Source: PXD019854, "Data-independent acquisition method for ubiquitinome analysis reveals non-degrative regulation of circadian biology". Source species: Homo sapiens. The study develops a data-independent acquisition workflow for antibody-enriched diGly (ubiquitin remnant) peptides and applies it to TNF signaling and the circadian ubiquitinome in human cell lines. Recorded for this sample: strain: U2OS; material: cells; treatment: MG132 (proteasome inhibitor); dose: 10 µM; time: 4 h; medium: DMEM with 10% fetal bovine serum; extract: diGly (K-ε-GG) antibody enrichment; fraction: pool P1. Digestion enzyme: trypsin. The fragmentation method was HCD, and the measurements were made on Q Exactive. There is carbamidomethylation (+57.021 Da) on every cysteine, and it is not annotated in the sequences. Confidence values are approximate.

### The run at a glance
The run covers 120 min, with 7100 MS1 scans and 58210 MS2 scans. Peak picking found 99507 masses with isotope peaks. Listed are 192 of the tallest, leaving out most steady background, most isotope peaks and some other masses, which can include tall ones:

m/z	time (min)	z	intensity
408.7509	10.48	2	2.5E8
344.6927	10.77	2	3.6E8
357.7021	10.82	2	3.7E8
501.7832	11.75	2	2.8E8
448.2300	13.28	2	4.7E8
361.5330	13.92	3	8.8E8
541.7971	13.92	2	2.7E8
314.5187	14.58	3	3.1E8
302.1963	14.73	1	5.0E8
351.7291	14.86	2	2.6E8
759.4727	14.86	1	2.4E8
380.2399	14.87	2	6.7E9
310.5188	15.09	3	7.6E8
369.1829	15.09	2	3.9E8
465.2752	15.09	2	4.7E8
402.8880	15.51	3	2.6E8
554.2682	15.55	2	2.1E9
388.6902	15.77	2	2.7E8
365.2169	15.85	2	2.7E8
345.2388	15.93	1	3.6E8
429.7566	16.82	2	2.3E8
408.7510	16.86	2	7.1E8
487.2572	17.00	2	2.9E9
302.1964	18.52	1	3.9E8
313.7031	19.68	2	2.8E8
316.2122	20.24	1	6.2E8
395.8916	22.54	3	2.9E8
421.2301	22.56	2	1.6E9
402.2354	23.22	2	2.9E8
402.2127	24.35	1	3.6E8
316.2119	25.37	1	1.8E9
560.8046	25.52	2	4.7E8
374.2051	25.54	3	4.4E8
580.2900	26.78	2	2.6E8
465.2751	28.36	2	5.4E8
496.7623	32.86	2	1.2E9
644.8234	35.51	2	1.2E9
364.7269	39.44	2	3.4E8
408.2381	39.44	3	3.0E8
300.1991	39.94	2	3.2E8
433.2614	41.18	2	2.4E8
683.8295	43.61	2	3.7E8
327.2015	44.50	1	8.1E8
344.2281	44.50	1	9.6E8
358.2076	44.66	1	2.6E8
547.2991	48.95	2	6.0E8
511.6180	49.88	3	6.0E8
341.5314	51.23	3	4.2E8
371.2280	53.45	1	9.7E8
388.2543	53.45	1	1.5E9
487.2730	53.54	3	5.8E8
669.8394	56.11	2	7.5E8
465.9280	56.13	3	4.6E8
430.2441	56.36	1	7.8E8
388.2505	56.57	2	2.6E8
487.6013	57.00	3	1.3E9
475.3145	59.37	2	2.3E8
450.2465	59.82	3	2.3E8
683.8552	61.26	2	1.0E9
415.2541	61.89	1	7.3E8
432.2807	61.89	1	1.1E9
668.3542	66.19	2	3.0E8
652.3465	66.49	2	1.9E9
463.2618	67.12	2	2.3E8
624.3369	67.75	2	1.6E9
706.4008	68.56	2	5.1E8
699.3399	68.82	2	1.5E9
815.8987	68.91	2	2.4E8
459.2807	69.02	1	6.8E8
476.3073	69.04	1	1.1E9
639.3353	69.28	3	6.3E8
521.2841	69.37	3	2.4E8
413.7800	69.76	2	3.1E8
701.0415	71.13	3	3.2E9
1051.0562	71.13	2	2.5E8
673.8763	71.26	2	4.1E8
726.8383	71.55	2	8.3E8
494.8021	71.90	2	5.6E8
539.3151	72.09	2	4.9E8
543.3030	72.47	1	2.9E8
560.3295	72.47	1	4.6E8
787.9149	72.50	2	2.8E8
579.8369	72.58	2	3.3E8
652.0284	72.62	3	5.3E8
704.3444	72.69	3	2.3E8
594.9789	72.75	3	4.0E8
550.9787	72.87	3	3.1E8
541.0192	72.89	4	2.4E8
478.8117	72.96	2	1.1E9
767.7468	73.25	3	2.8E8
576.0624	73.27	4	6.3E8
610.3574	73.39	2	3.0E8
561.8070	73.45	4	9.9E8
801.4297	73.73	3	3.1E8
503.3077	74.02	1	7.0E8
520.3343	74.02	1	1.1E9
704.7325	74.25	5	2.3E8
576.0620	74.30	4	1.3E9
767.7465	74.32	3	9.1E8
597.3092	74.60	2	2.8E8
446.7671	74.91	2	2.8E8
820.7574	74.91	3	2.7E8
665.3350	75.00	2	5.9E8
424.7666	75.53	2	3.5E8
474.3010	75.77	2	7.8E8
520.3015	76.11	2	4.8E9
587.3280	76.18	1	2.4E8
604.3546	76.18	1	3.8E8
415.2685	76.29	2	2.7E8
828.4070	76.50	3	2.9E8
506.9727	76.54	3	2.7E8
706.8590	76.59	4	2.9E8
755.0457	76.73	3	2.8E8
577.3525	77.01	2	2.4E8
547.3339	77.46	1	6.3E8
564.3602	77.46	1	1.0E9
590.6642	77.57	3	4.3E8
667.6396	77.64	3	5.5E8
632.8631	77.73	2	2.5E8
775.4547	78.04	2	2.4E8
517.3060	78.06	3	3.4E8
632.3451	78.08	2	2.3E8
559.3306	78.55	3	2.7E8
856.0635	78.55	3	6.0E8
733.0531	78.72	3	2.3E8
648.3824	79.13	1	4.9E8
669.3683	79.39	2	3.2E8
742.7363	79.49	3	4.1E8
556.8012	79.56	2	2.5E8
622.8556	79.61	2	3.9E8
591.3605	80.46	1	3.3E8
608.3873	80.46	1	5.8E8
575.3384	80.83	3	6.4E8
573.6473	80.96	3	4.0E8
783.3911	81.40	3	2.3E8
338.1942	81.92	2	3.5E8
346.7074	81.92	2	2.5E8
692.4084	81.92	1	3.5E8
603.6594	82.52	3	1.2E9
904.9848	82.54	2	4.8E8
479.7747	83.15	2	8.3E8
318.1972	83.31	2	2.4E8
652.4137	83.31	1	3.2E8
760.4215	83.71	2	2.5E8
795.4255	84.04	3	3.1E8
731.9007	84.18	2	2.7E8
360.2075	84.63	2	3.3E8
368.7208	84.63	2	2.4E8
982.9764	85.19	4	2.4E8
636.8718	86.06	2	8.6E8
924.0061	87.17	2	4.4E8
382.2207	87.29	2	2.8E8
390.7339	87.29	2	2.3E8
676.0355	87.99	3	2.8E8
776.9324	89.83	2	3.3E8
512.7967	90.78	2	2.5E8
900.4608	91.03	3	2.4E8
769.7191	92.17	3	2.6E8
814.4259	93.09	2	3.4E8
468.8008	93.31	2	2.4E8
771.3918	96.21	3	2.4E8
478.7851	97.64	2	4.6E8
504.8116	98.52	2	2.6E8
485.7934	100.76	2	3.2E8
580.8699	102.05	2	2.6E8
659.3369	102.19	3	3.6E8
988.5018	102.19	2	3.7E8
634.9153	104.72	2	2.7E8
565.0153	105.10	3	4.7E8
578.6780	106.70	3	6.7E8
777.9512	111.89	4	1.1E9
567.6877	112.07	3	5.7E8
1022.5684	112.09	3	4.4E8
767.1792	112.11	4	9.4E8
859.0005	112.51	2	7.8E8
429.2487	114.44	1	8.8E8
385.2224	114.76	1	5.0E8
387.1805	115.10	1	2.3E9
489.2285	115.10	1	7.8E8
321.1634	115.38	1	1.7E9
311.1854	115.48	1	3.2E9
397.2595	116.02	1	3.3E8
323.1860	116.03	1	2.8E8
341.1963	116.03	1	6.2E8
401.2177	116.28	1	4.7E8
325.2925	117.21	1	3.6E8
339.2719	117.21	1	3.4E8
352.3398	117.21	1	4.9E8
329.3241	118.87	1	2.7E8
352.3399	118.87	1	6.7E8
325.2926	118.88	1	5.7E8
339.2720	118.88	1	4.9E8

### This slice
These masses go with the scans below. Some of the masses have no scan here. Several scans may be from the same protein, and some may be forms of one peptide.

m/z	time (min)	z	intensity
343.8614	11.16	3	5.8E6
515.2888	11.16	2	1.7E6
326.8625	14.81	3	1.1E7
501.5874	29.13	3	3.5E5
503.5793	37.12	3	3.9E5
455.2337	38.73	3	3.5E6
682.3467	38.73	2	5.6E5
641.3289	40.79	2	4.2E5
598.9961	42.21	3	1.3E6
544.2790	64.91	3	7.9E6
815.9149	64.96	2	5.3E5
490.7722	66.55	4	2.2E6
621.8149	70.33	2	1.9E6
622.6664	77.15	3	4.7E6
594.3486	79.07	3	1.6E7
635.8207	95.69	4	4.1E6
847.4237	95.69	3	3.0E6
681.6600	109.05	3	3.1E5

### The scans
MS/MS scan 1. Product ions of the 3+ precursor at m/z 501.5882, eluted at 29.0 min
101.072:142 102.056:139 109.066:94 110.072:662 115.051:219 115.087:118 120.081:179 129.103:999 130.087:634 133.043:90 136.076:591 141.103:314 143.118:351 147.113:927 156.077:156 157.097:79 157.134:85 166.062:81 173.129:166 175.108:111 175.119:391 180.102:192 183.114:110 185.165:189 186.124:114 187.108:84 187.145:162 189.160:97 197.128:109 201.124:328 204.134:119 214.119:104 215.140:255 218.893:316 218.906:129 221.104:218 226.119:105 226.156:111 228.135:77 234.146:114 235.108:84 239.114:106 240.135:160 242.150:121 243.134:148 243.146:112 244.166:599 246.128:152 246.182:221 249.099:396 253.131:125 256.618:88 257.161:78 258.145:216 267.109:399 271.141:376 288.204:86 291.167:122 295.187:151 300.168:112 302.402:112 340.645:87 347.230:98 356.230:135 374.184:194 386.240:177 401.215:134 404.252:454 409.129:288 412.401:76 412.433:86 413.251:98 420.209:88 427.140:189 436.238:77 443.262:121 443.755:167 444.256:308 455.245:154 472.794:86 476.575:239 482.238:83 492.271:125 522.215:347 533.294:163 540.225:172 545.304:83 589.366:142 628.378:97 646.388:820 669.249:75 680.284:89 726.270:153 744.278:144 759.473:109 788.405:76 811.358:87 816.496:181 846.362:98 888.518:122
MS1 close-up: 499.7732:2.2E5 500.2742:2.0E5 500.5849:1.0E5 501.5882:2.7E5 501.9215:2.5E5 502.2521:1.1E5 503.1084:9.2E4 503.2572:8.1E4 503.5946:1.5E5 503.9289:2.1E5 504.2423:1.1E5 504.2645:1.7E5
Assigned peaks: 147.113 y_1 +K; 246.182 y_2 +V; 347.230 y_3 +T; 404.252 y_4 +G; 646.388 y_5 +K[GG]; 759.473 y_6 +I; 816.496 y_7 +G; 267.109 b_2 +EH; 427.140 b_3 +C; 540.225 b_4 +L; 744.278 b_6 +M[Oxidation]G; 129.103 y_1-H2O; 130.087 y_1-NH3; 386.240 y_4-H2O; 628.378 y_5-H2O; 249.099 b_2-H2O; 409.129 b_3-H2O; 522.215 b_4-H2O; 669.249 b_5-H2O; 680.284 b_6-CH4SO; 726.270 b_6-H2O; 102.056 a_1; 239.114 a_2; 240.135 int GTV-H2O; 258.145 int GTV; 401.215 int K[GG]GT; 413.251 int GIK[GG]; 110.072 immonium H; 133.043 immonium C(cam)
Suggested sequence: EHCLM[Oxidation]GIK[GG]GTVK
Est. probability: 0.99

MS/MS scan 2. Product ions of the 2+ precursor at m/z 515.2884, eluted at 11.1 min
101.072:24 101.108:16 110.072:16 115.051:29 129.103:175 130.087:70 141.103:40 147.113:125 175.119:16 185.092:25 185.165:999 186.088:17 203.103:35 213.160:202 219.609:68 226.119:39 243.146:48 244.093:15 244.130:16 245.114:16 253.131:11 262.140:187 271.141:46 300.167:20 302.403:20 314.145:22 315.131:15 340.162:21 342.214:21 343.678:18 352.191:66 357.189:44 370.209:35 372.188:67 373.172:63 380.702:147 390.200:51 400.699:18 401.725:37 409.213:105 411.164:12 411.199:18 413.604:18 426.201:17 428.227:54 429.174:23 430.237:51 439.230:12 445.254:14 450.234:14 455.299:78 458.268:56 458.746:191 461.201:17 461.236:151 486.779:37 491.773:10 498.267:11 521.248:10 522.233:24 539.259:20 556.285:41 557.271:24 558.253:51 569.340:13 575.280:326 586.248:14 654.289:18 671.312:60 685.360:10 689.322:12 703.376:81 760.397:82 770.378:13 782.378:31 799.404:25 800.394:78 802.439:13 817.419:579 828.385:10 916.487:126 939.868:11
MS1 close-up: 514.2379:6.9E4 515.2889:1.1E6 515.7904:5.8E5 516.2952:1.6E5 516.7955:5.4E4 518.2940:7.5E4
Assigned peaks: 147.113 y_1 +K; 262.140 y_2 +D; 390.200 y_3 +Q; 461.236 y_4 +A; 575.280 y_5 +N; 817.419 y_6 +K[GG]; 409.213 y_6(2+); 916.487 y_7 +V; 458.746 y_7(2+); 213.160 b_2 +LV; 455.299 b_3 +K[GG]; 569.340 b_4 +N; 129.103 y_1-H2O; 130.087 y_1-NH3; 244.130 y_2-H2O; 245.114 y_2-NH3; 372.188 y_3-H2O; 373.172 y_3-NH3; 557.271 y_5-H2O; 558.253 y_5-NH3; 799.404 y_6-H2O; 800.394 y_6-NH3; 400.699 y_6-NH3(2+); 450.234 y_7-NH3(2+); 185.165 a_2; 186.088 int NA; 244.093 int QD; 314.145 int NAQ; 315.131 int AQD; 342.214 int VK[GG]; 357.189 int K[GG]N; 428.227 int K[GG]NA; 429.174 int NAQD; 556.285 int K[GG]NAQ; 101.072 immonium Q; 101.108 immonium K
Suggested sequence: LVK[GG]NAQDK
Est. probability: 0.99

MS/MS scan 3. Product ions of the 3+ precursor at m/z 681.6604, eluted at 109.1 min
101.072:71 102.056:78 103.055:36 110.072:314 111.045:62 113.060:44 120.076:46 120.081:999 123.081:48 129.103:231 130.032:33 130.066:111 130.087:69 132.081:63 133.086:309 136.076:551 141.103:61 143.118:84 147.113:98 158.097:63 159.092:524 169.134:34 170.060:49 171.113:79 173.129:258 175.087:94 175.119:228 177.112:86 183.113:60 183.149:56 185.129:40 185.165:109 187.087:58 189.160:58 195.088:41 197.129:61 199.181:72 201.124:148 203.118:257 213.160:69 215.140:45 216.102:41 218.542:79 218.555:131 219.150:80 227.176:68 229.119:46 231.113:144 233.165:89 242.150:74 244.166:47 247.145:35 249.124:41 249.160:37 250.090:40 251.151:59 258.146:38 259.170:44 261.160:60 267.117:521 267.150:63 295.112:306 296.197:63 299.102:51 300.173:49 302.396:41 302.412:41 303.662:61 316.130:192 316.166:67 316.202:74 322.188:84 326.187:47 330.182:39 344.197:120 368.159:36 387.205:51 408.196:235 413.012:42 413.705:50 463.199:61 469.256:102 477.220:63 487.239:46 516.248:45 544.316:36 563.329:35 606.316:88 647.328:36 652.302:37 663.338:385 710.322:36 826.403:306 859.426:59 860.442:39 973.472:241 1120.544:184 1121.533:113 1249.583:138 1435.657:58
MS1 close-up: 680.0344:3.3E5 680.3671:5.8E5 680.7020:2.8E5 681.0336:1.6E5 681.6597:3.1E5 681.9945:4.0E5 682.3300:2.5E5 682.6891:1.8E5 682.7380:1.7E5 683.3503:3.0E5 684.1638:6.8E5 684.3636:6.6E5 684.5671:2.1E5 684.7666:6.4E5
Assigned peaks: 175.119 y_1 +R; 322.188 y_2 +F; 469.256 y_3 +F; 606.316 y_4 +H; 303.662 y_4(2+); 663.338 y_5 +G; 826.403 y_6 +Y; 413.705 y_6(2+); 973.472 y_7 +F; 487.239 y_7(2+); 1120.544 y_8 +F; 1249.583 y_9 +E; 1435.657 y_10 +W; 295.112 b_2 +M[Oxidation]F; 408.196 b_3 +I; 231.113 b_2-CH4SO; 344.197 b_3-CH4SO; 477.220 b_4-H2O; 544.316 b_5-CH4SO; 267.117 a_2; 173.129 int IS-CO; 183.113 int IS-H2O; 195.088 int GH; 201.124 int IS; 233.165 int FI-CO; 261.160 int FI; 300.173 int LW; 316.130 int WE; 368.159 int FYG; 387.205 int SLW; 463.199 int WEF; 516.248 int SLWE; 102.056 immonium E; 110.072 immonium H; 120.081 immonium F; 136.076 immonium Y; 159.092 immonium W
Suggested sequence: M[Oxidation]FISLWEFFYGHFFR
Est. probability: 0.99

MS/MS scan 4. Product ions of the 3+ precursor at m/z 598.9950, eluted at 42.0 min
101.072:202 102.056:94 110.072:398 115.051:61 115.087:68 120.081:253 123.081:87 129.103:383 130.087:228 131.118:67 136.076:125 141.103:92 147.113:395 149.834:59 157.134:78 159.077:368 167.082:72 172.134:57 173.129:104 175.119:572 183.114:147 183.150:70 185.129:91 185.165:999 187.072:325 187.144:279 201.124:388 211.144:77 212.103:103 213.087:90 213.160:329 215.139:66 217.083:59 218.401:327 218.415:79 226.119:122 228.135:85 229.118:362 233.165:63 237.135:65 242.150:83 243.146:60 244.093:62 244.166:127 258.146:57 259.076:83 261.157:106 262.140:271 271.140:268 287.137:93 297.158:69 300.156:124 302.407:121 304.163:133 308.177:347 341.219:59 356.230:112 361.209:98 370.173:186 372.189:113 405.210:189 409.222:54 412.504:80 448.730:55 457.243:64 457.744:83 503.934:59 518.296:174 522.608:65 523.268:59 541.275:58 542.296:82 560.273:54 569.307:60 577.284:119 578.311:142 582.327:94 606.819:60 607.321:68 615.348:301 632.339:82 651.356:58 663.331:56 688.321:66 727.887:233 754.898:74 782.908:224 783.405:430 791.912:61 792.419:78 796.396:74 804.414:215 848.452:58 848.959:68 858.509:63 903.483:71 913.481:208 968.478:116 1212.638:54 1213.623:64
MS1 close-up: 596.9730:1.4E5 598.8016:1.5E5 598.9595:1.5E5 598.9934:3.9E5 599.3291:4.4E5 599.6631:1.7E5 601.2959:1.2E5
Assigned peaks: 147.113 y_1 +K; 262.140 y_2 +D; 361.209 y_3 +V; 577.284 y_5 +SE; 804.414 y_7 +VQ; 903.483 y_8 +V; 1212.638 y_11 +ATH; 606.819 y_11(2+); 727.887 y_12(2+) +K[GG]; 791.912 y_13(2+) +Q; 848.452 y_14(2+) +L; 213.160 b_2 +VL; 341.219 b_3 +Q; 129.103 y_1-H2O; 130.087 y_1-NH3; 688.321 y_6-NH3; 782.908 y_13-H2O(2+); 783.405 y_13-NH3(2+); 185.165 a_2; 409.222 int ATHV; 101.072 immonium Q; 102.056 immonium E; 110.072 immonium H; 607.321 y_11(2+) isotope; 792.419 y_13(2+) isotope; 848.959 y_14(2+) isotope
Suggested sequence: VLQK[GG]ATHVVQSEVDK
Est. probability: 0.99

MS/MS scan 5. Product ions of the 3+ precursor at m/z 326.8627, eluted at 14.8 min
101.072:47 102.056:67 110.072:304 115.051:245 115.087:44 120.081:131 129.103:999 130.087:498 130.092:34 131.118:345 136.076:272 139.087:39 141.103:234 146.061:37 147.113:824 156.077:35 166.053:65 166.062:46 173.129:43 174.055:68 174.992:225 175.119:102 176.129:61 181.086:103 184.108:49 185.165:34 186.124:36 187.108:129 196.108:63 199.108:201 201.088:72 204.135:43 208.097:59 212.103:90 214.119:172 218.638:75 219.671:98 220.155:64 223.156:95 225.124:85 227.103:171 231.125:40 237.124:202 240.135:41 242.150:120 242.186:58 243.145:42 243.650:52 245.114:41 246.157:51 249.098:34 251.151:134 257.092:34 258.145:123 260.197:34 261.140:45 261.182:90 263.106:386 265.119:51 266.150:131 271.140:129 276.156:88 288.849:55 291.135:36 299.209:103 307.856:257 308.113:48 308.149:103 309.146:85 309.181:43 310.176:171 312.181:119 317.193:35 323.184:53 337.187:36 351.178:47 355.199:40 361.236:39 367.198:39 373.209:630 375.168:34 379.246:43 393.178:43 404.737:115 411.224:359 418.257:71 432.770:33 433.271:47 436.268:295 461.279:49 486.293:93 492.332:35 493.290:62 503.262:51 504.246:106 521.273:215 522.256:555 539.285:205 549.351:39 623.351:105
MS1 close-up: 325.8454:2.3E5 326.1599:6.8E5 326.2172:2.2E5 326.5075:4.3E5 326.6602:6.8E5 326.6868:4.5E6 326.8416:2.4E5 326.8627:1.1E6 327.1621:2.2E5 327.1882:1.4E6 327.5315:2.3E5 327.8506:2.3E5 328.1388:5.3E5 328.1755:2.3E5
Assigned peaks: 147.113 y_1 +K; 276.156 y_2 +E; 373.209 y_3 +P; 187.108 y_3(2+); 486.293 y_4 +L; 243.650 y_4(2+); 623.351 y_5 +H; 312.181 y_5(2+); 493.290 b_3 +LK[GG]H; 129.103 y_1-H2O; 130.087 y_1-NH3; 258.145 y_2-H2O; 355.199 y_3-H2O; 102.056 immonium E; 110.072 immonium H
Suggested sequence: LK[GG]HLPEK
Est. probability: 0.99

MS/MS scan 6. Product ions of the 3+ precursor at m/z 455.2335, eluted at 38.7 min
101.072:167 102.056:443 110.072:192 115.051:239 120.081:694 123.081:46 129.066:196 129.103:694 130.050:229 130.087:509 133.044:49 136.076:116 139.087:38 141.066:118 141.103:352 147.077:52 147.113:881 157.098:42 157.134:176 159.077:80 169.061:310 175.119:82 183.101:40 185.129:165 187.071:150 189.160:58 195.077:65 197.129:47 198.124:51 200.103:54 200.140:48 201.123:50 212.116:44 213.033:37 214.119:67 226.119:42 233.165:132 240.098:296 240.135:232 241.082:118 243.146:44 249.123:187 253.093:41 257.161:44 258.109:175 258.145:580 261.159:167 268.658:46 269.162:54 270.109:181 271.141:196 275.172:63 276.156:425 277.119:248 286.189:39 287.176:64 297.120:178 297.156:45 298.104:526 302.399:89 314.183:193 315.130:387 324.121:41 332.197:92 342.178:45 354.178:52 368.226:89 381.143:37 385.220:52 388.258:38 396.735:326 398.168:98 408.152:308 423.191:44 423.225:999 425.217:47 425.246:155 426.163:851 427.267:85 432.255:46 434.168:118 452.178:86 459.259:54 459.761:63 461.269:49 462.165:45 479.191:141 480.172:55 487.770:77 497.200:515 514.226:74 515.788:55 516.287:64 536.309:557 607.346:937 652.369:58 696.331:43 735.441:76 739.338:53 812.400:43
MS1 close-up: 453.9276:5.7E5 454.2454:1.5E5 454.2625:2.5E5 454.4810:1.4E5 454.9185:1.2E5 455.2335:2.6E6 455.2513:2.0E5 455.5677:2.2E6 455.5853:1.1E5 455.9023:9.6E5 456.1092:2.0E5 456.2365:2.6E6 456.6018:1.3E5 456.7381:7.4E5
Assigned peaks: 147.113 y_1 +K; 276.156 y_2 +E; 423.225 y_3 +F; 212.116 y_3(2+); 536.309 y_4 +I; 268.658 y_4(2+); 607.346 y_5 +A; 425.246 y_6(2+) +K[GG]; 187.071 b_2 +EG; 129.103 y_1-H2O; 130.087 y_1-NH3; 258.145 y_2-H2O; 515.788 y_8-H2O(2+); 169.061 b_2-H2O; 298.104 b_3-H2O; 426.163 b_4-H2O; 497.200 b_5-H2O; 739.338 b_6-H2O; 102.056 a_1; 159.077 a_2; 157.134 int AI-CO; 185.129 int AI; 200.103 int QA; 233.165 int IF-CO; 240.098 int EQ-H2O; 249.123 int FE-CO; 258.109 int EQ; 261.159 int IF; 277.119 int FE; 286.189 int AK[GG]-CO; 297.120 int GEQ-H2O; 314.183 int AK[GG]; 315.130 int GEQ; 332.197 int AIF; 385.220 int AK[GG]A; 427.267 int K[GG]AI; 101.072 immonium Q; 120.081 immonium F; 516.287 y_8-H2O(2+) isotope
Suggested sequence: EGEQAK[GG]AIFEK
Est. probability: 0.90
Next best: EGEQAK[GG]ALFEK, probability 0.05
The I/L forms fit the peaks equally well.

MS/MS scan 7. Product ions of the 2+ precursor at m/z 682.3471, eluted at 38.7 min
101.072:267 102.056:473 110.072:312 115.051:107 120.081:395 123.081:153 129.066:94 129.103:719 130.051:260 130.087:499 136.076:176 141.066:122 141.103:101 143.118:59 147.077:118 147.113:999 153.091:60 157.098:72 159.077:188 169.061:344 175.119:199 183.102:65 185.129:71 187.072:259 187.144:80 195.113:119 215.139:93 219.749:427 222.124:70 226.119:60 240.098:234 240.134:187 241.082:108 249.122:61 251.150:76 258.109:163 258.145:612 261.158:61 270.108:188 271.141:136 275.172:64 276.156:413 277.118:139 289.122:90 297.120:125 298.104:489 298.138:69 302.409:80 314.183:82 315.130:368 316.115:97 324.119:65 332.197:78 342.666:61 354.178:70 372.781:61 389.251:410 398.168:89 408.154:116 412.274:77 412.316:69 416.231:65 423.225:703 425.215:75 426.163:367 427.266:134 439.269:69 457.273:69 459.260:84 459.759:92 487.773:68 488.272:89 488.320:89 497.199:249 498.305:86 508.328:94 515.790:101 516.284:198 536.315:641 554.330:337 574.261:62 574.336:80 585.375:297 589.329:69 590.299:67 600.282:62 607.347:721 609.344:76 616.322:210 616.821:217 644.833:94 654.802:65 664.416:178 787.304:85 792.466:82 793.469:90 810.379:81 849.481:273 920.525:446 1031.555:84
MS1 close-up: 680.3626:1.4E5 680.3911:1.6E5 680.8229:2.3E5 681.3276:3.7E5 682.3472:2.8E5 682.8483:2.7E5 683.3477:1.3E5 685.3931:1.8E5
Same neutral mass as scan 6, at another charge and at about the same time. The peaks in common include scan 6's b_2, y_1, y_2, y_3, y_4 and y_5.
Assigned peaks: 147.113 y_1 +K; 276.156 y_2 +E; 423.225 y_3 +F; 536.315 y_4 +I; 607.347 y_5 +A; 849.481 y_6 +K[GG]; 920.525 y_7 +A; 187.072 b_2 +EG; 316.115 b_3 +E; 129.103 y_1-H2O; 130.087 y_1-NH3; 258.145 y_2-H2O; 1031.555 y_8-NH3; 515.790 y_8-H2O(2+); 516.284 y_8-NH3(2+); 169.061 b_2-H2O; 298.104 b_3-H2O; 426.163 b_4-H2O; 497.199 b_5-H2O; 810.379 b_7-H2O; 102.056 a_1; 159.077 a_2; 185.129 int AI; 240.098 int EQ-H2O; 249.122 int FE-CO; 258.109 int EQ; 277.118 int FE; 297.120 int GEQ-H2O; 314.183 int AK[GG]; 315.130 int GEQ; 332.197 int AIF; 427.266 int K[GG]AI; 498.305 int AK[GG]AI; 574.336 int K[GG]AIF; 101.072 immonium Q; 120.081 immonium F
Suggested sequence: EGEQAK[GG]AIFEK
Est. probability: 0.90
Next best: EGEQAK[GG]ALFEK, probability 0.05
The I/L forms fit the peaks equally well.

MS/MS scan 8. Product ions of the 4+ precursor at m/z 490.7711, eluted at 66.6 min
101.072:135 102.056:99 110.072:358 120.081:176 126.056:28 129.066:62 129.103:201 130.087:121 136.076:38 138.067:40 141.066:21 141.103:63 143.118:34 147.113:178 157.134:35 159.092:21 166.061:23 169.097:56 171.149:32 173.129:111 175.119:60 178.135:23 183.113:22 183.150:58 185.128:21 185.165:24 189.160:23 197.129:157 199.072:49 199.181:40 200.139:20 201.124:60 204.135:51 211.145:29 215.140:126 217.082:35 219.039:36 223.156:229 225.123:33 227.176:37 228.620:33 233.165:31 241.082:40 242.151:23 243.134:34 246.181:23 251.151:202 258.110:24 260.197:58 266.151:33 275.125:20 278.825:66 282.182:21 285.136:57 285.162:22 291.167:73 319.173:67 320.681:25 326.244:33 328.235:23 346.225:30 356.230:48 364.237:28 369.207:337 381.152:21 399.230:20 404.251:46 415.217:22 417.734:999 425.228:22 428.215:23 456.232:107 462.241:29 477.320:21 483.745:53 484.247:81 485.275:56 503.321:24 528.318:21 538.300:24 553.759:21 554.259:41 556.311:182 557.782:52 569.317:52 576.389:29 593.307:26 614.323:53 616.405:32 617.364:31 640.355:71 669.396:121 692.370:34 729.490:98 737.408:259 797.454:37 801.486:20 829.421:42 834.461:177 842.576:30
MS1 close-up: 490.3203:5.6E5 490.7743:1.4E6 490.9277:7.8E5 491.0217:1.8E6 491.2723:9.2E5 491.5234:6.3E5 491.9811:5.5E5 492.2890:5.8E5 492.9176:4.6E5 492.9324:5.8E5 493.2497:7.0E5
Assigned peaks: 175.119 y_1 +R; 319.173 y_3 +GS; 456.232 y_4 +H; 228.620 y_4(2+); 569.317 y_5 +L; 285.162 y_5(2+); 640.355 y_6 +A; 320.681 y_6(2+); 737.408 y_7 +P; 369.207 y_7(2+); 834.461 y_8 +P; 417.734 y_8(2+); 278.825 y_8(3+); 356.230 b_2 +K[GG]L; 485.275 b_3 +E; 556.311 b_4 +A; 669.396 b_5 +L; 797.454 b_6 +Q; 399.230 b_6(2+); 538.300 b_4-H2O; 328.235 a_2; 528.318 a_4; 141.103 int PA-CO; 157.134 int AL-CO; 169.097 int PA; 173.129 int SL-CO; 183.113 int SL-H2O; 183.150 int LP-CO; 185.128 int AL; 199.072 int ES-H2O; 201.124 int SL; 211.145 int LP; 215.140 int LE-CO; 217.082 int ES; 223.156 int LH-CO; 225.123 int LE-H2O; 242.151 int LQ; 243.134 int LE; 251.151 int LH; 258.110 int QE; 266.151 int PPA; 282.182 int PAL; 101.072 immonium Q; 102.056 immonium E; 110.072 immonium H
Suggested sequence: K[GG]LEALQESLPPALHGSR
Est. probability: 0.99

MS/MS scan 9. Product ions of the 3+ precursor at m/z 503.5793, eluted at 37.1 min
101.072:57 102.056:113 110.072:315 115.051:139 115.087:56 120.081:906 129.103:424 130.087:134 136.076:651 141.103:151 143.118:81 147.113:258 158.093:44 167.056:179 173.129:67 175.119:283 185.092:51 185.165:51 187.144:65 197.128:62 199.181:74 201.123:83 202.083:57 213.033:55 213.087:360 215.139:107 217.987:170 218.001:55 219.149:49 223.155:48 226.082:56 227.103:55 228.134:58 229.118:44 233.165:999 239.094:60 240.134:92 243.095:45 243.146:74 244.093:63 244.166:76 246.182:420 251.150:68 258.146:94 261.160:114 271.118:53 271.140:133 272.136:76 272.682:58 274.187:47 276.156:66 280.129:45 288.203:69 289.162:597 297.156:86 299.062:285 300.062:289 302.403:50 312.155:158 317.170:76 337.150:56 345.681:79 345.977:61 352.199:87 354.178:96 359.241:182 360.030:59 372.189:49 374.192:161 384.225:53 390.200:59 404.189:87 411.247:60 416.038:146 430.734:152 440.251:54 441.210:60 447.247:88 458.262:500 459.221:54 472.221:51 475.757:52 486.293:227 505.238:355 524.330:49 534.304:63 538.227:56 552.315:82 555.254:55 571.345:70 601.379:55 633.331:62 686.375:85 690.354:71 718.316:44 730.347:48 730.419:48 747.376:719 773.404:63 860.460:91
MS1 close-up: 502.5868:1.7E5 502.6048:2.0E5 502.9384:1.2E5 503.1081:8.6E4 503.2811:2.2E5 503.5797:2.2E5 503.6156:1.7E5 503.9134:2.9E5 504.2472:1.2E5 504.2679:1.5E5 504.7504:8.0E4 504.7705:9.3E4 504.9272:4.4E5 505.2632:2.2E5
Assigned peaks: 147.113 y_1 +K; 246.182 y_2 +V; 458.262 y_4 +PD; 571.345 y_5 +I; 686.375 y_6 +D; 773.404 y_7 +S; 372.189 b_2 +EK[GG]; 459.221 b_3 +S; 129.103 y_1-H2O; 130.087 y_1-NH3; 440.251 y_4-H2O; 354.178 b_2-H2O; 441.210 b_3-H2O; 555.254 b_4-H2O; 718.316 b_5-H2O; 102.056 a_1; 136.076 immonium Y
Suggested sequence: EK[GG]SNYSDIPDVK
Est. probability: 0.99

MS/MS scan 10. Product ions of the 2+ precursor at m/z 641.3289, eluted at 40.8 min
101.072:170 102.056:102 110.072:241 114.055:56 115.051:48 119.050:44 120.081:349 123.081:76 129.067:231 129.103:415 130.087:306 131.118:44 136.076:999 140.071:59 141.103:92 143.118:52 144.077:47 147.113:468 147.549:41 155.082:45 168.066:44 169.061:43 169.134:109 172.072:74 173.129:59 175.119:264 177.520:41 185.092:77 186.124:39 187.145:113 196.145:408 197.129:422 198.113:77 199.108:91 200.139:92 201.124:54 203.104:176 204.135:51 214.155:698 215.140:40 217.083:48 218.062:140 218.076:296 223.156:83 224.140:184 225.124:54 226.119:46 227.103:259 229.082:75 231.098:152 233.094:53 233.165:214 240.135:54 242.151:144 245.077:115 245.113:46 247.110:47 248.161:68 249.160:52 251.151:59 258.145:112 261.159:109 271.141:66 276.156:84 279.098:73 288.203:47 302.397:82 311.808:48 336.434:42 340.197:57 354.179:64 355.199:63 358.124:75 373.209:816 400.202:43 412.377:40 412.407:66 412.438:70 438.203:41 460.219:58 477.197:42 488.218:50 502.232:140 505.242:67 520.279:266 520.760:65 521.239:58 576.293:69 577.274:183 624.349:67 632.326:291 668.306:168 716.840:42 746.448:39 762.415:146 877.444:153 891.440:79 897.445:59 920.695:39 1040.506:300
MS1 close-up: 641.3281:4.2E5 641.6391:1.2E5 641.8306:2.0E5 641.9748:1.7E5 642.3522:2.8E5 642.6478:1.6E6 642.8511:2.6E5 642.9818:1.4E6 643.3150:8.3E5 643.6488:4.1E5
Assigned peaks: 147.113 y_1 +K; 276.156 y_2 +E; 373.209 y_3 +P; 520.279 y_4 +F; 762.415 y_5 +K[GG]; 877.444 y_6 +D; 1040.506 y_7 +Y; 520.760 y_7(2+); 242.151 b_2 +QI; 129.103 y_1-H2O; 130.087 y_1-NH3; 258.145 y_2-H2O; 355.199 y_3-H2O; 224.140 b_2-H2O; 225.124 b_2-NH3; 502.232 b_4-H2O; 891.440 b_6-H2O; 101.072 a_1; 214.155 a_2; 632.326 parent-H2O(2+); 199.108 int PE-CO; 227.103 int PE; 279.098 int YD; 505.242 int DK[GG]F; 521.239 int YDK[GG]; 668.306 int YDK[GG]F; 102.056 immonium E; 120.081 immonium F; 136.076 immonium Y
Suggested sequence: QIYDK[GG]FPEK
Est. probability: 0.99

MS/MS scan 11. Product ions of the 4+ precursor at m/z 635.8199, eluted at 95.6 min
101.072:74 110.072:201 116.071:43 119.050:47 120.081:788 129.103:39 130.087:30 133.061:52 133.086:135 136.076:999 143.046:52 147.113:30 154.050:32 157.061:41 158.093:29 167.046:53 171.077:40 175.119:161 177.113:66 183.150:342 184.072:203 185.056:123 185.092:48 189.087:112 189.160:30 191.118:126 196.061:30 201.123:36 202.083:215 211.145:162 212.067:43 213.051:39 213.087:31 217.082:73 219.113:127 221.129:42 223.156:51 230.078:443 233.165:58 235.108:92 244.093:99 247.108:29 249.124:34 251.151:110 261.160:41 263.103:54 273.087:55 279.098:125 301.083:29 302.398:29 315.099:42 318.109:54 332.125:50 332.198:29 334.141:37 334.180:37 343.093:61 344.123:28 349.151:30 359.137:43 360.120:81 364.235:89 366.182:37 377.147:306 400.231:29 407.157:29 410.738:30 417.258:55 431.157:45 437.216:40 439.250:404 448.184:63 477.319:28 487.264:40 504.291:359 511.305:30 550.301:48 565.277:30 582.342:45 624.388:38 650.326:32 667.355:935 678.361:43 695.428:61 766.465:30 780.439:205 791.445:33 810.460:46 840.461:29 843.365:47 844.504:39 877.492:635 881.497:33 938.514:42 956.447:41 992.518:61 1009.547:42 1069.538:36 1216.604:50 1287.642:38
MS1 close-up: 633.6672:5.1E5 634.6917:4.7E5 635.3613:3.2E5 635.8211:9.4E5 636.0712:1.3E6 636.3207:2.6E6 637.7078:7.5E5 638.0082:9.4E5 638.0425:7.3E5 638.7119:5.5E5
Assigned peaks: 175.119 y_1 +R; 417.258 y_2 +K[GG]; 504.291 y_3 +S; 667.355 y_4 +Y; 334.180 y_4(2+); 780.439 y_5 +L; 877.492 y_6 +P; 439.250 y_6(2+); 992.518 y_7 +D; 230.078 b_2 +ND; 377.147 b_3 +F; 448.184 b_4 +A; 158.093 y_1-NH3; 400.231 y_2-NH3; 487.264 y_3-NH3; 650.326 y_4-NH3; 212.067 b_2-H2O; 213.051 b_2-NH3; 359.137 b_3-H2O; 360.120 b_3-NH3; 431.157 b_4-NH3; 202.083 a_2; 349.151 a_3; 183.150 int PL-CO; 185.092 int DP-CO; 191.118 int FA-CO; 211.145 int PL; 213.087 int DP; 219.113 int FA; 223.156 int LH-CO; 233.165 int FI-CO; 235.108 int DF-CO; 244.093 int DQ; 251.151 int LH; 261.160 int FI; 263.103 int DF; 279.098 int YD; 332.198 int AFI; 334.141 int DFA; 364.235 int ILH; 366.182 int FAF; 407.157 int DQY; 437.216 int HLAD; 477.319 int ILHL; 511.305 int FILH; 101.072 immonium Q; 110.072 immonium H; 120.081 immonium F; 136.076 immonium Y
Suggested sequence: NDFAFILHLADQYDPLYSK[GG]R
Est. probability: 0.99

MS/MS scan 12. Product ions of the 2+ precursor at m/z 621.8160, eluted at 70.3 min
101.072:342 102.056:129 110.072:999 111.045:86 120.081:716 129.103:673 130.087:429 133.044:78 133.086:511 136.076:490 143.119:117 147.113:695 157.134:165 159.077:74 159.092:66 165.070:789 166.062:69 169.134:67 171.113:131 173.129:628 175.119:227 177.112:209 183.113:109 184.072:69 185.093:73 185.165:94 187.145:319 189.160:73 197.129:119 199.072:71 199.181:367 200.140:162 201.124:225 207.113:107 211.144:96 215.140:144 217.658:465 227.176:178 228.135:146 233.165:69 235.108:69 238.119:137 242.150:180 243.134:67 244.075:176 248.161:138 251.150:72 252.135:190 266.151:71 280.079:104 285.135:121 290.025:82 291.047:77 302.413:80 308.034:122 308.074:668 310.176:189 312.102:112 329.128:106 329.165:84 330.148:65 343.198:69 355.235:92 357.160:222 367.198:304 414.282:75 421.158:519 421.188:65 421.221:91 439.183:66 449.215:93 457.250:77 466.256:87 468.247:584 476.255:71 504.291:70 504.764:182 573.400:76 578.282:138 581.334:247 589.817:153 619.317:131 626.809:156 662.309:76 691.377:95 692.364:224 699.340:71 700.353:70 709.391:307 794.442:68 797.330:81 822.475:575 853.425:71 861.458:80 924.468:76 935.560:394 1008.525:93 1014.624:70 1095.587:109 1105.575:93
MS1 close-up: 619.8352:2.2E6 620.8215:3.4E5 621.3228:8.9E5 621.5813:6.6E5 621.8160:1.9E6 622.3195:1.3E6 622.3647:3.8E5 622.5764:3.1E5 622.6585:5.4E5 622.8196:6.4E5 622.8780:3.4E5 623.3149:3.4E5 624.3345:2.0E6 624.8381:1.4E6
Assigned peaks: 147.113 y_1 +K; 310.176 y_2 +Y; 367.198 y_3 +G; 468.247 y_4 +T; 581.334 y_5 +I; 709.391 y_6 +Q; 822.475 y_7 +L; 935.560 y_8 +L; 1095.587 y_9 +C; 308.074 b_2 +M[Oxidation]C; 421.158 b_3 +L; 662.309 b_5 +LQ; 129.103 y_1-H2O; 130.087 y_1-NH3; 691.377 y_6-H2O; 692.364 y_6-NH3; 244.075 b_2-CH4SO; 357.160 b_3-CH4SO; 280.079 a_2; 589.817 parent-CH4SO(2+); 343.198 int QIT; 355.235 int LLQ; 101.072 immonium Q; 133.044 immonium C(cam); 136.076 immonium Y
Suggested sequence: M[Oxidation]CLLQITGYK
Est. probability: 0.99

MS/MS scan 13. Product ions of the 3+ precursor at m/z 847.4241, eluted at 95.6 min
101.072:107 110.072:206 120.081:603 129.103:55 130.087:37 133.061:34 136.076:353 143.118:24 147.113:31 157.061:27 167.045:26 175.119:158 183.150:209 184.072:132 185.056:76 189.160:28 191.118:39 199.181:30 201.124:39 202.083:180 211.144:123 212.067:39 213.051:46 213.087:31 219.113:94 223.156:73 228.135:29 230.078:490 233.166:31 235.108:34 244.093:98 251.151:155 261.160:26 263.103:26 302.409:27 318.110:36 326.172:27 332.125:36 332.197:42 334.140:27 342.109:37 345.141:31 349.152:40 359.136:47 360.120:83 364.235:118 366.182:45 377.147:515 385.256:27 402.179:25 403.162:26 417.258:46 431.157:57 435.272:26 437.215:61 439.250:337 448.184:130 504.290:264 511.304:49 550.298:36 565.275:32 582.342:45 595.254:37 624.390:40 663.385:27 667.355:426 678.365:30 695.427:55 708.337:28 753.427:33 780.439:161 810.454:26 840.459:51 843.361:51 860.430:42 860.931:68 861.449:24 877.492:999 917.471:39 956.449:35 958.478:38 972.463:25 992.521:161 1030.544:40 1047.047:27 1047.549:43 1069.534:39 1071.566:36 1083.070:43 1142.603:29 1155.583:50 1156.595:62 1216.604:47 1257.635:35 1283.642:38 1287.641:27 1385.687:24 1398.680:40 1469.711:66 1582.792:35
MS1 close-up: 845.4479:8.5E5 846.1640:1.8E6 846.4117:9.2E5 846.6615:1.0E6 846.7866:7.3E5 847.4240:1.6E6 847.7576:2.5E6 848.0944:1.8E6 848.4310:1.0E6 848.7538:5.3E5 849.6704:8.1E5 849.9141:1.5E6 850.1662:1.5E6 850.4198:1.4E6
Same neutral mass as scan 11, at another charge and at about the same time. The peaks in common include scan 11's y_1, y_2, y_3, y_4, y_5, y_6, y_6(2+) and y_7.
Assigned peaks: 175.119 y_1 +R; 417.258 y_2 +K[GG]; 504.290 y_3 +S; 667.355 y_4 +Y; 780.439 y_5 +L; 877.492 y_6 +P; 439.250 y_6(2+); 992.521 y_7 +D; 1155.583 y_8 +Y; 1283.642 y_9 +Q; 1398.680 y_10 +D; 1469.711 y_11 +A; 1582.792 y_12 +L; 860.430 y_13(2+) +H; 1047.047 y_16(2+) +FIL; 230.078 b_2 +ND; 377.147 b_3 +F; 448.184 b_4 +A; 595.254 b_5 +F; 708.337 b_6 +I; 958.478 b_8 +LH; 1071.566 b_9 +L; 1142.603 b_10 +A; 1257.635 b_11 +D; 1385.687 b_12 +Q; 212.067 b_2-H2O; 213.051 b_2-NH3; 359.136 b_3-H2O; 360.120 b_3-NH3; 431.157 b_4-NH3; 202.083 a_2; 349.152 a_3; 183.150 int PL-CO; 191.118 int FA-CO; 211.144 int PL; 213.087 int DP; 219.113 int FA; 223.156 int LH-CO; 233.166 int FI-CO; 235.108 int DF-CO; 244.093 int DQ; 251.151 int LH; 261.160 int FI; 263.103 int DF; 326.172 int DPL; 332.197 int AFI; 334.140 int DFA; 364.235 int ILH; 366.182 int FAF; 435.272 int LHLA; 437.215 int HLAD; 511.304 int FILH; 101.072 immonium Q; 110.072 immonium H; 120.081 immonium F; 136.076 immonium Y; 860.931 y_13(2+) isotope; 1047.549 y_16(2+) isotope; 1156.595 y_8 isotope
Suggested sequence: NDFAFILHLADQYDPLYSK[GG]R
Est. probability: 0.99

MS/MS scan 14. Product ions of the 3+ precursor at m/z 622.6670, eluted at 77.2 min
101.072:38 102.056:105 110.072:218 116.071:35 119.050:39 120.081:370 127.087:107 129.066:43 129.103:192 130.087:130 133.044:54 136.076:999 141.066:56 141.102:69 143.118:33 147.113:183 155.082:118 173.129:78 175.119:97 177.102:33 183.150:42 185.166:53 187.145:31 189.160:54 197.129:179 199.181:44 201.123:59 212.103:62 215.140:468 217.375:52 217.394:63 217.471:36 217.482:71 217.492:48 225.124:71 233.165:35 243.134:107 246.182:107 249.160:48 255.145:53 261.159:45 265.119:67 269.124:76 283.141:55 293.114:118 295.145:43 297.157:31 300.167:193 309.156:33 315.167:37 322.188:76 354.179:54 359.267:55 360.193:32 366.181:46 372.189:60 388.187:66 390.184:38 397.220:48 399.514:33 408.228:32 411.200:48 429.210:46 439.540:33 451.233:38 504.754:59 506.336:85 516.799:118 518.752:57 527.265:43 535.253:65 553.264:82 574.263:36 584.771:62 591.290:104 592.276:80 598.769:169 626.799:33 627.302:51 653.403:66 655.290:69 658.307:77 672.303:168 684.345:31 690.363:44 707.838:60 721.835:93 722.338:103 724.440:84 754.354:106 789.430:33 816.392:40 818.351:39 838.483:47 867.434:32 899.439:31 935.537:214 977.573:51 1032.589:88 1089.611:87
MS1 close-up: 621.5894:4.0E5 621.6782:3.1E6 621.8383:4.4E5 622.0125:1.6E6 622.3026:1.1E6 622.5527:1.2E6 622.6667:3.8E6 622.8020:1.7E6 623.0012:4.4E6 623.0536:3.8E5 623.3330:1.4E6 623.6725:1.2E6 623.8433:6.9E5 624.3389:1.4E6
Assigned peaks: 147.113 y_1 +K; 246.182 y_2 +V; 359.267 y_3 +L; 506.336 y_4 +F; 653.403 y_5 +F; 724.440 y_6 +A; 838.483 y_7 +N; 935.537 y_8 +P; 1032.589 y_9 +P; 516.799 y_9(2+); 1089.611 y_10 +G; 243.134 b_2 +EL; 129.103 y_1-H2O; 130.087 y_1-NH3; 225.124 b_2-H2O; 388.187 b_3-H2O; 816.392 b_6-H2O; 102.056 a_1; 215.140 a_2; 127.087 int GP-CO; 155.082 int GP; 212.103 int PN; 233.165 int FL-CO; 261.159 int FL; 265.119 int YE-CO; 283.141 int PNA; 293.114 int YE; 295.145 int FF; 300.167 int K[GG]G; 309.156 int PPN; 354.179 int EK[GG]-H2O; 366.181 int AFF; 372.189 int EK[GG]; 397.220 int K[GG]GP; 408.228 int FFL; 411.200 int EK[GG]G-H2O; 429.210 int EK[GG]G; 527.265 int PPNAF; 535.253 int YEK[GG]; 592.276 int YEK[GG]G; 690.363 int PNAFFL; 120.081 immonium F; 136.076 immonium Y
Suggested sequence: ELYEK[GG]GPPNAFFLVK
Est. probability: 0.99

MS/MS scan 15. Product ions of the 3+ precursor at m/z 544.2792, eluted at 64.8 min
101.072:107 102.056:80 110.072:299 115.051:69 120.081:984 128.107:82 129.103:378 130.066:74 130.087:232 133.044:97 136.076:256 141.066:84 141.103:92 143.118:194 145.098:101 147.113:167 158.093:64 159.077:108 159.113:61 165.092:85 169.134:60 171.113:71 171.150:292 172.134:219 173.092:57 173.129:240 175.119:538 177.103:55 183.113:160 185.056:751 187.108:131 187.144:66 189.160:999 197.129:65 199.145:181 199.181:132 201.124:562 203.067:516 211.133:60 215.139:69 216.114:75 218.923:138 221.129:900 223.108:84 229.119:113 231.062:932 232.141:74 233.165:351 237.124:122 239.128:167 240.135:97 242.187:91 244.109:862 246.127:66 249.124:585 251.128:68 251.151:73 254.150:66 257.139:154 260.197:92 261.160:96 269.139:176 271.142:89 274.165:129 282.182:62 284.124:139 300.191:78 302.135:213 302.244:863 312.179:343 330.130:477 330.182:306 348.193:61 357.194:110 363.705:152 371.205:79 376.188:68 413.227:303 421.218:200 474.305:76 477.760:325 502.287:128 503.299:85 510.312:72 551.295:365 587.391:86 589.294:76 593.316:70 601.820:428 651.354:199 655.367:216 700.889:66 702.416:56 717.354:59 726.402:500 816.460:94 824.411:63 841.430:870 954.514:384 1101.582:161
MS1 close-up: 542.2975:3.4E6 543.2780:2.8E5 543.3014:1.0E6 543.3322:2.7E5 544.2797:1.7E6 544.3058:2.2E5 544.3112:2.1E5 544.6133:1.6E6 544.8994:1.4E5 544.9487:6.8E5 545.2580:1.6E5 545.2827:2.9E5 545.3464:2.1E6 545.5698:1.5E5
Assigned peaks: 175.119 y_1 +R; 312.179 y_2 +H; 413.227 y_3 +T; 655.367 y_4 +K[GG]; 726.402 y_5 +A; 363.705 y_5(2+); 841.430 y_6 +D; 421.218 y_6(2+); 954.514 y_7 +I; 477.760 y_7(2+); 1101.582 y_8 +F; 551.295 y_8(2+); 601.820 y_9(2+) +T; 651.354 y_10(2+) +V; 700.889 y_11(2+) +V; 231.062 b_2 +DD; 330.130 b_3 +V; 158.093 y_1-NH3; 203.067 a_2; 302.135 a_3; 282.182 int VVT-H2O; 300.191 int VVT; 330.182 int VTF-H2O; 348.193 int VTF; 376.188 int FID; 110.072 immonium H; 120.081 immonium F
Suggested sequence: DDVVTFIDAK[GG]THR
Est. probability: 0.99

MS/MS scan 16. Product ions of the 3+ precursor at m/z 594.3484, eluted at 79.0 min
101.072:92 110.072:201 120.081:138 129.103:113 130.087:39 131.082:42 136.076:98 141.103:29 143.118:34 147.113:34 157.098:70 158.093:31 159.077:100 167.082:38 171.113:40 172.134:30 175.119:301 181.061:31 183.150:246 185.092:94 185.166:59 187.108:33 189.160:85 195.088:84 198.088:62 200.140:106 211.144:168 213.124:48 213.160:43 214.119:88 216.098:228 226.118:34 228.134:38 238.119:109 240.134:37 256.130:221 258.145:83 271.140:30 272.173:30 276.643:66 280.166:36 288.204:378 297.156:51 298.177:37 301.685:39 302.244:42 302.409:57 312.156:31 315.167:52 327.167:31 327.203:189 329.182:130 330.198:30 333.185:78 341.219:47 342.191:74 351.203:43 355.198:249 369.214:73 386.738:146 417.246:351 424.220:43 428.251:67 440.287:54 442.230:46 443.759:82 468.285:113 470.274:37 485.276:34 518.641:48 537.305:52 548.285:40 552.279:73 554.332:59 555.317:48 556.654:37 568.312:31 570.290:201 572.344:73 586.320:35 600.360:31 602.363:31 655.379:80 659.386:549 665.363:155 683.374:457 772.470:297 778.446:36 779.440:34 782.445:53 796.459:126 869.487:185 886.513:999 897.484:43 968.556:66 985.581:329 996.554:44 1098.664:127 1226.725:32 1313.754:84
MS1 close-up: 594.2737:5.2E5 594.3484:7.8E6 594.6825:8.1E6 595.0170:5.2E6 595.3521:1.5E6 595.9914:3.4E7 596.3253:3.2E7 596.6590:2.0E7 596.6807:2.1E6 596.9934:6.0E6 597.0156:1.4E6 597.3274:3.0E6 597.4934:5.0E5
Assigned peaks: 175.119 y_1 +R; 288.204 y_2 +L; 417.246 y_3 +E; 659.386 y_4 +K[GG]; 330.198 y_4(2+); 772.470 y_5 +L; 386.738 y_5(2+); 886.513 y_6 +N; 443.759 y_6(2+); 985.581 y_7 +V; 1098.664 y_8 +L; 1226.725 y_9 +Q; 1313.754 y_10 +S; 556.654 y_14(3+); 211.144 b_2 +LP; 298.177 b_3 +S; 369.214 b_4 +A; 468.285 b_5 +V; 555.317 b_6 +S; 683.374 b_7 +Q; 796.459 b_8 +L; 158.093 y_1-NH3; 869.487 y_6-NH3; 968.556 y_7-NH3; 280.166 b_3-H2O; 351.203 b_4-H2O; 537.305 b_6-H2O; 665.363 b_7-H2O; 778.446 b_8-H2O; 183.150 a_2; 341.219 a_4; 440.287 a_5; 655.379 a_7; 131.082 int SA-CO; 143.118 int AV-CO; 157.098 int PS-CO; 159.077 int SA; 167.082 int PS-H2O; 171.113 int AV; 185.092 int PS; 185.166 int LV-CO; 187.108 int VS; 198.088 int SQ-H2O; 200.140 int NL-CO; 213.160 int LV; 214.119 int VN; 216.098 int SQ; 228.134 int NL; 238.119 int PSA-H2O; 240.134 int SAV-H2O; 256.130 int PSA; 258.145 int SAV; 297.156 int VSQ-H2O; 315.167 int VSQ; 327.203 int LVN; 329.182 int SQL; 355.198 int PSAV; 428.251 int VSQL; 442.230 int PSAVS; 470.274 int NLK[GG]; 485.276 int LK[GG]E; 570.290 int PSAVSQ; 101.072 immonium Q
Suggested sequence: LPSAVSQLVNLK[GG]ELR
Est. probability: 0.99

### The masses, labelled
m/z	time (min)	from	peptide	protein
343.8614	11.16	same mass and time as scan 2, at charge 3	LVK[GG]NAQDK	LRRC8B
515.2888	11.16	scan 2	LVK[GG]NAQDK	LRRC8B
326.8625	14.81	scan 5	LK[GG]HLPEK	TEAD3 (or a close relative)
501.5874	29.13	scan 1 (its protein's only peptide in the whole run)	EHCLM[Oxidation]GIK[GG]GTVK	METTL14 (rests on one peptide)
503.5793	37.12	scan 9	EK[GG]SNYSDIPDVK	LRRC8B
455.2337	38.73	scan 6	EGEQAK[GG]AIFEK	LRRC8B (or a close relative)
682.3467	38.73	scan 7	EGEQAK[GG]AIFEK	LRRC8B (or a close relative)
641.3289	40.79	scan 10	QIYDK[GG]FPEK	TEAD3 (or a close relative)
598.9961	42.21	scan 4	VLQK[GG]ATHVVQSEVDK	ELMOD2
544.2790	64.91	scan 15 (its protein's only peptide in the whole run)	DDVVTFIDAK[GG]THR	THOC3 (rests on one peptide)
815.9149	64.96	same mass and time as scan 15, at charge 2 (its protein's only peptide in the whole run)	DDVVTFIDAK[GG]THR	THOC3 (rests on one peptide)
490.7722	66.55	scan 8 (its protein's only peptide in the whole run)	K[GG]LEALQESLPPALHGSR	NARF (rests on one peptide)
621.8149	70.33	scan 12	M[Oxidation]CLLQITGYK	ELMOD2
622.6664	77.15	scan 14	ELYEK[GG]GPPNAFFLVK	TEAD3
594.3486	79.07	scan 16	LPSAVSQLVNLK[GG]ELR	LRRC8B
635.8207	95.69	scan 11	NDFAFILHLADQYDPLYSK[GG]R	LRRC8B
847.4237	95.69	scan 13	NDFAFILHLADQYDPLYSK[GG]R	LRRC8B
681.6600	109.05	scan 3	M[Oxidation]FISLWEFFYGHFFR	ELMOD2

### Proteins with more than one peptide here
- Scans 2, 6, 7, 9, 11, 13 and 16: 5 peptides of Volume-regulated anion channel subunit LRRC8B (LRRC8B, Q6P9F7). These scans cover residues 230-240, 352-383, 414-421 and 455-469 of its 803 residues. 1 of the peptides could also come from a close relative.
- Scans 3, 4 and 12: 3 peptides of ELMO domain-containing protein 2 (ELMOD2, Q8IZ81). These scans cover residues 1-15, 58-72 and 97-106 of its 293 residues.
- Scans 5, 10 and 14: 3 peptides of Transcriptional enhancer factor TEF-5 (TEAD3, Q99594). These scans cover residues 270-278, 284-298 and 378-384 of its 435 residues. 2 of the peptides could also come from a close relative.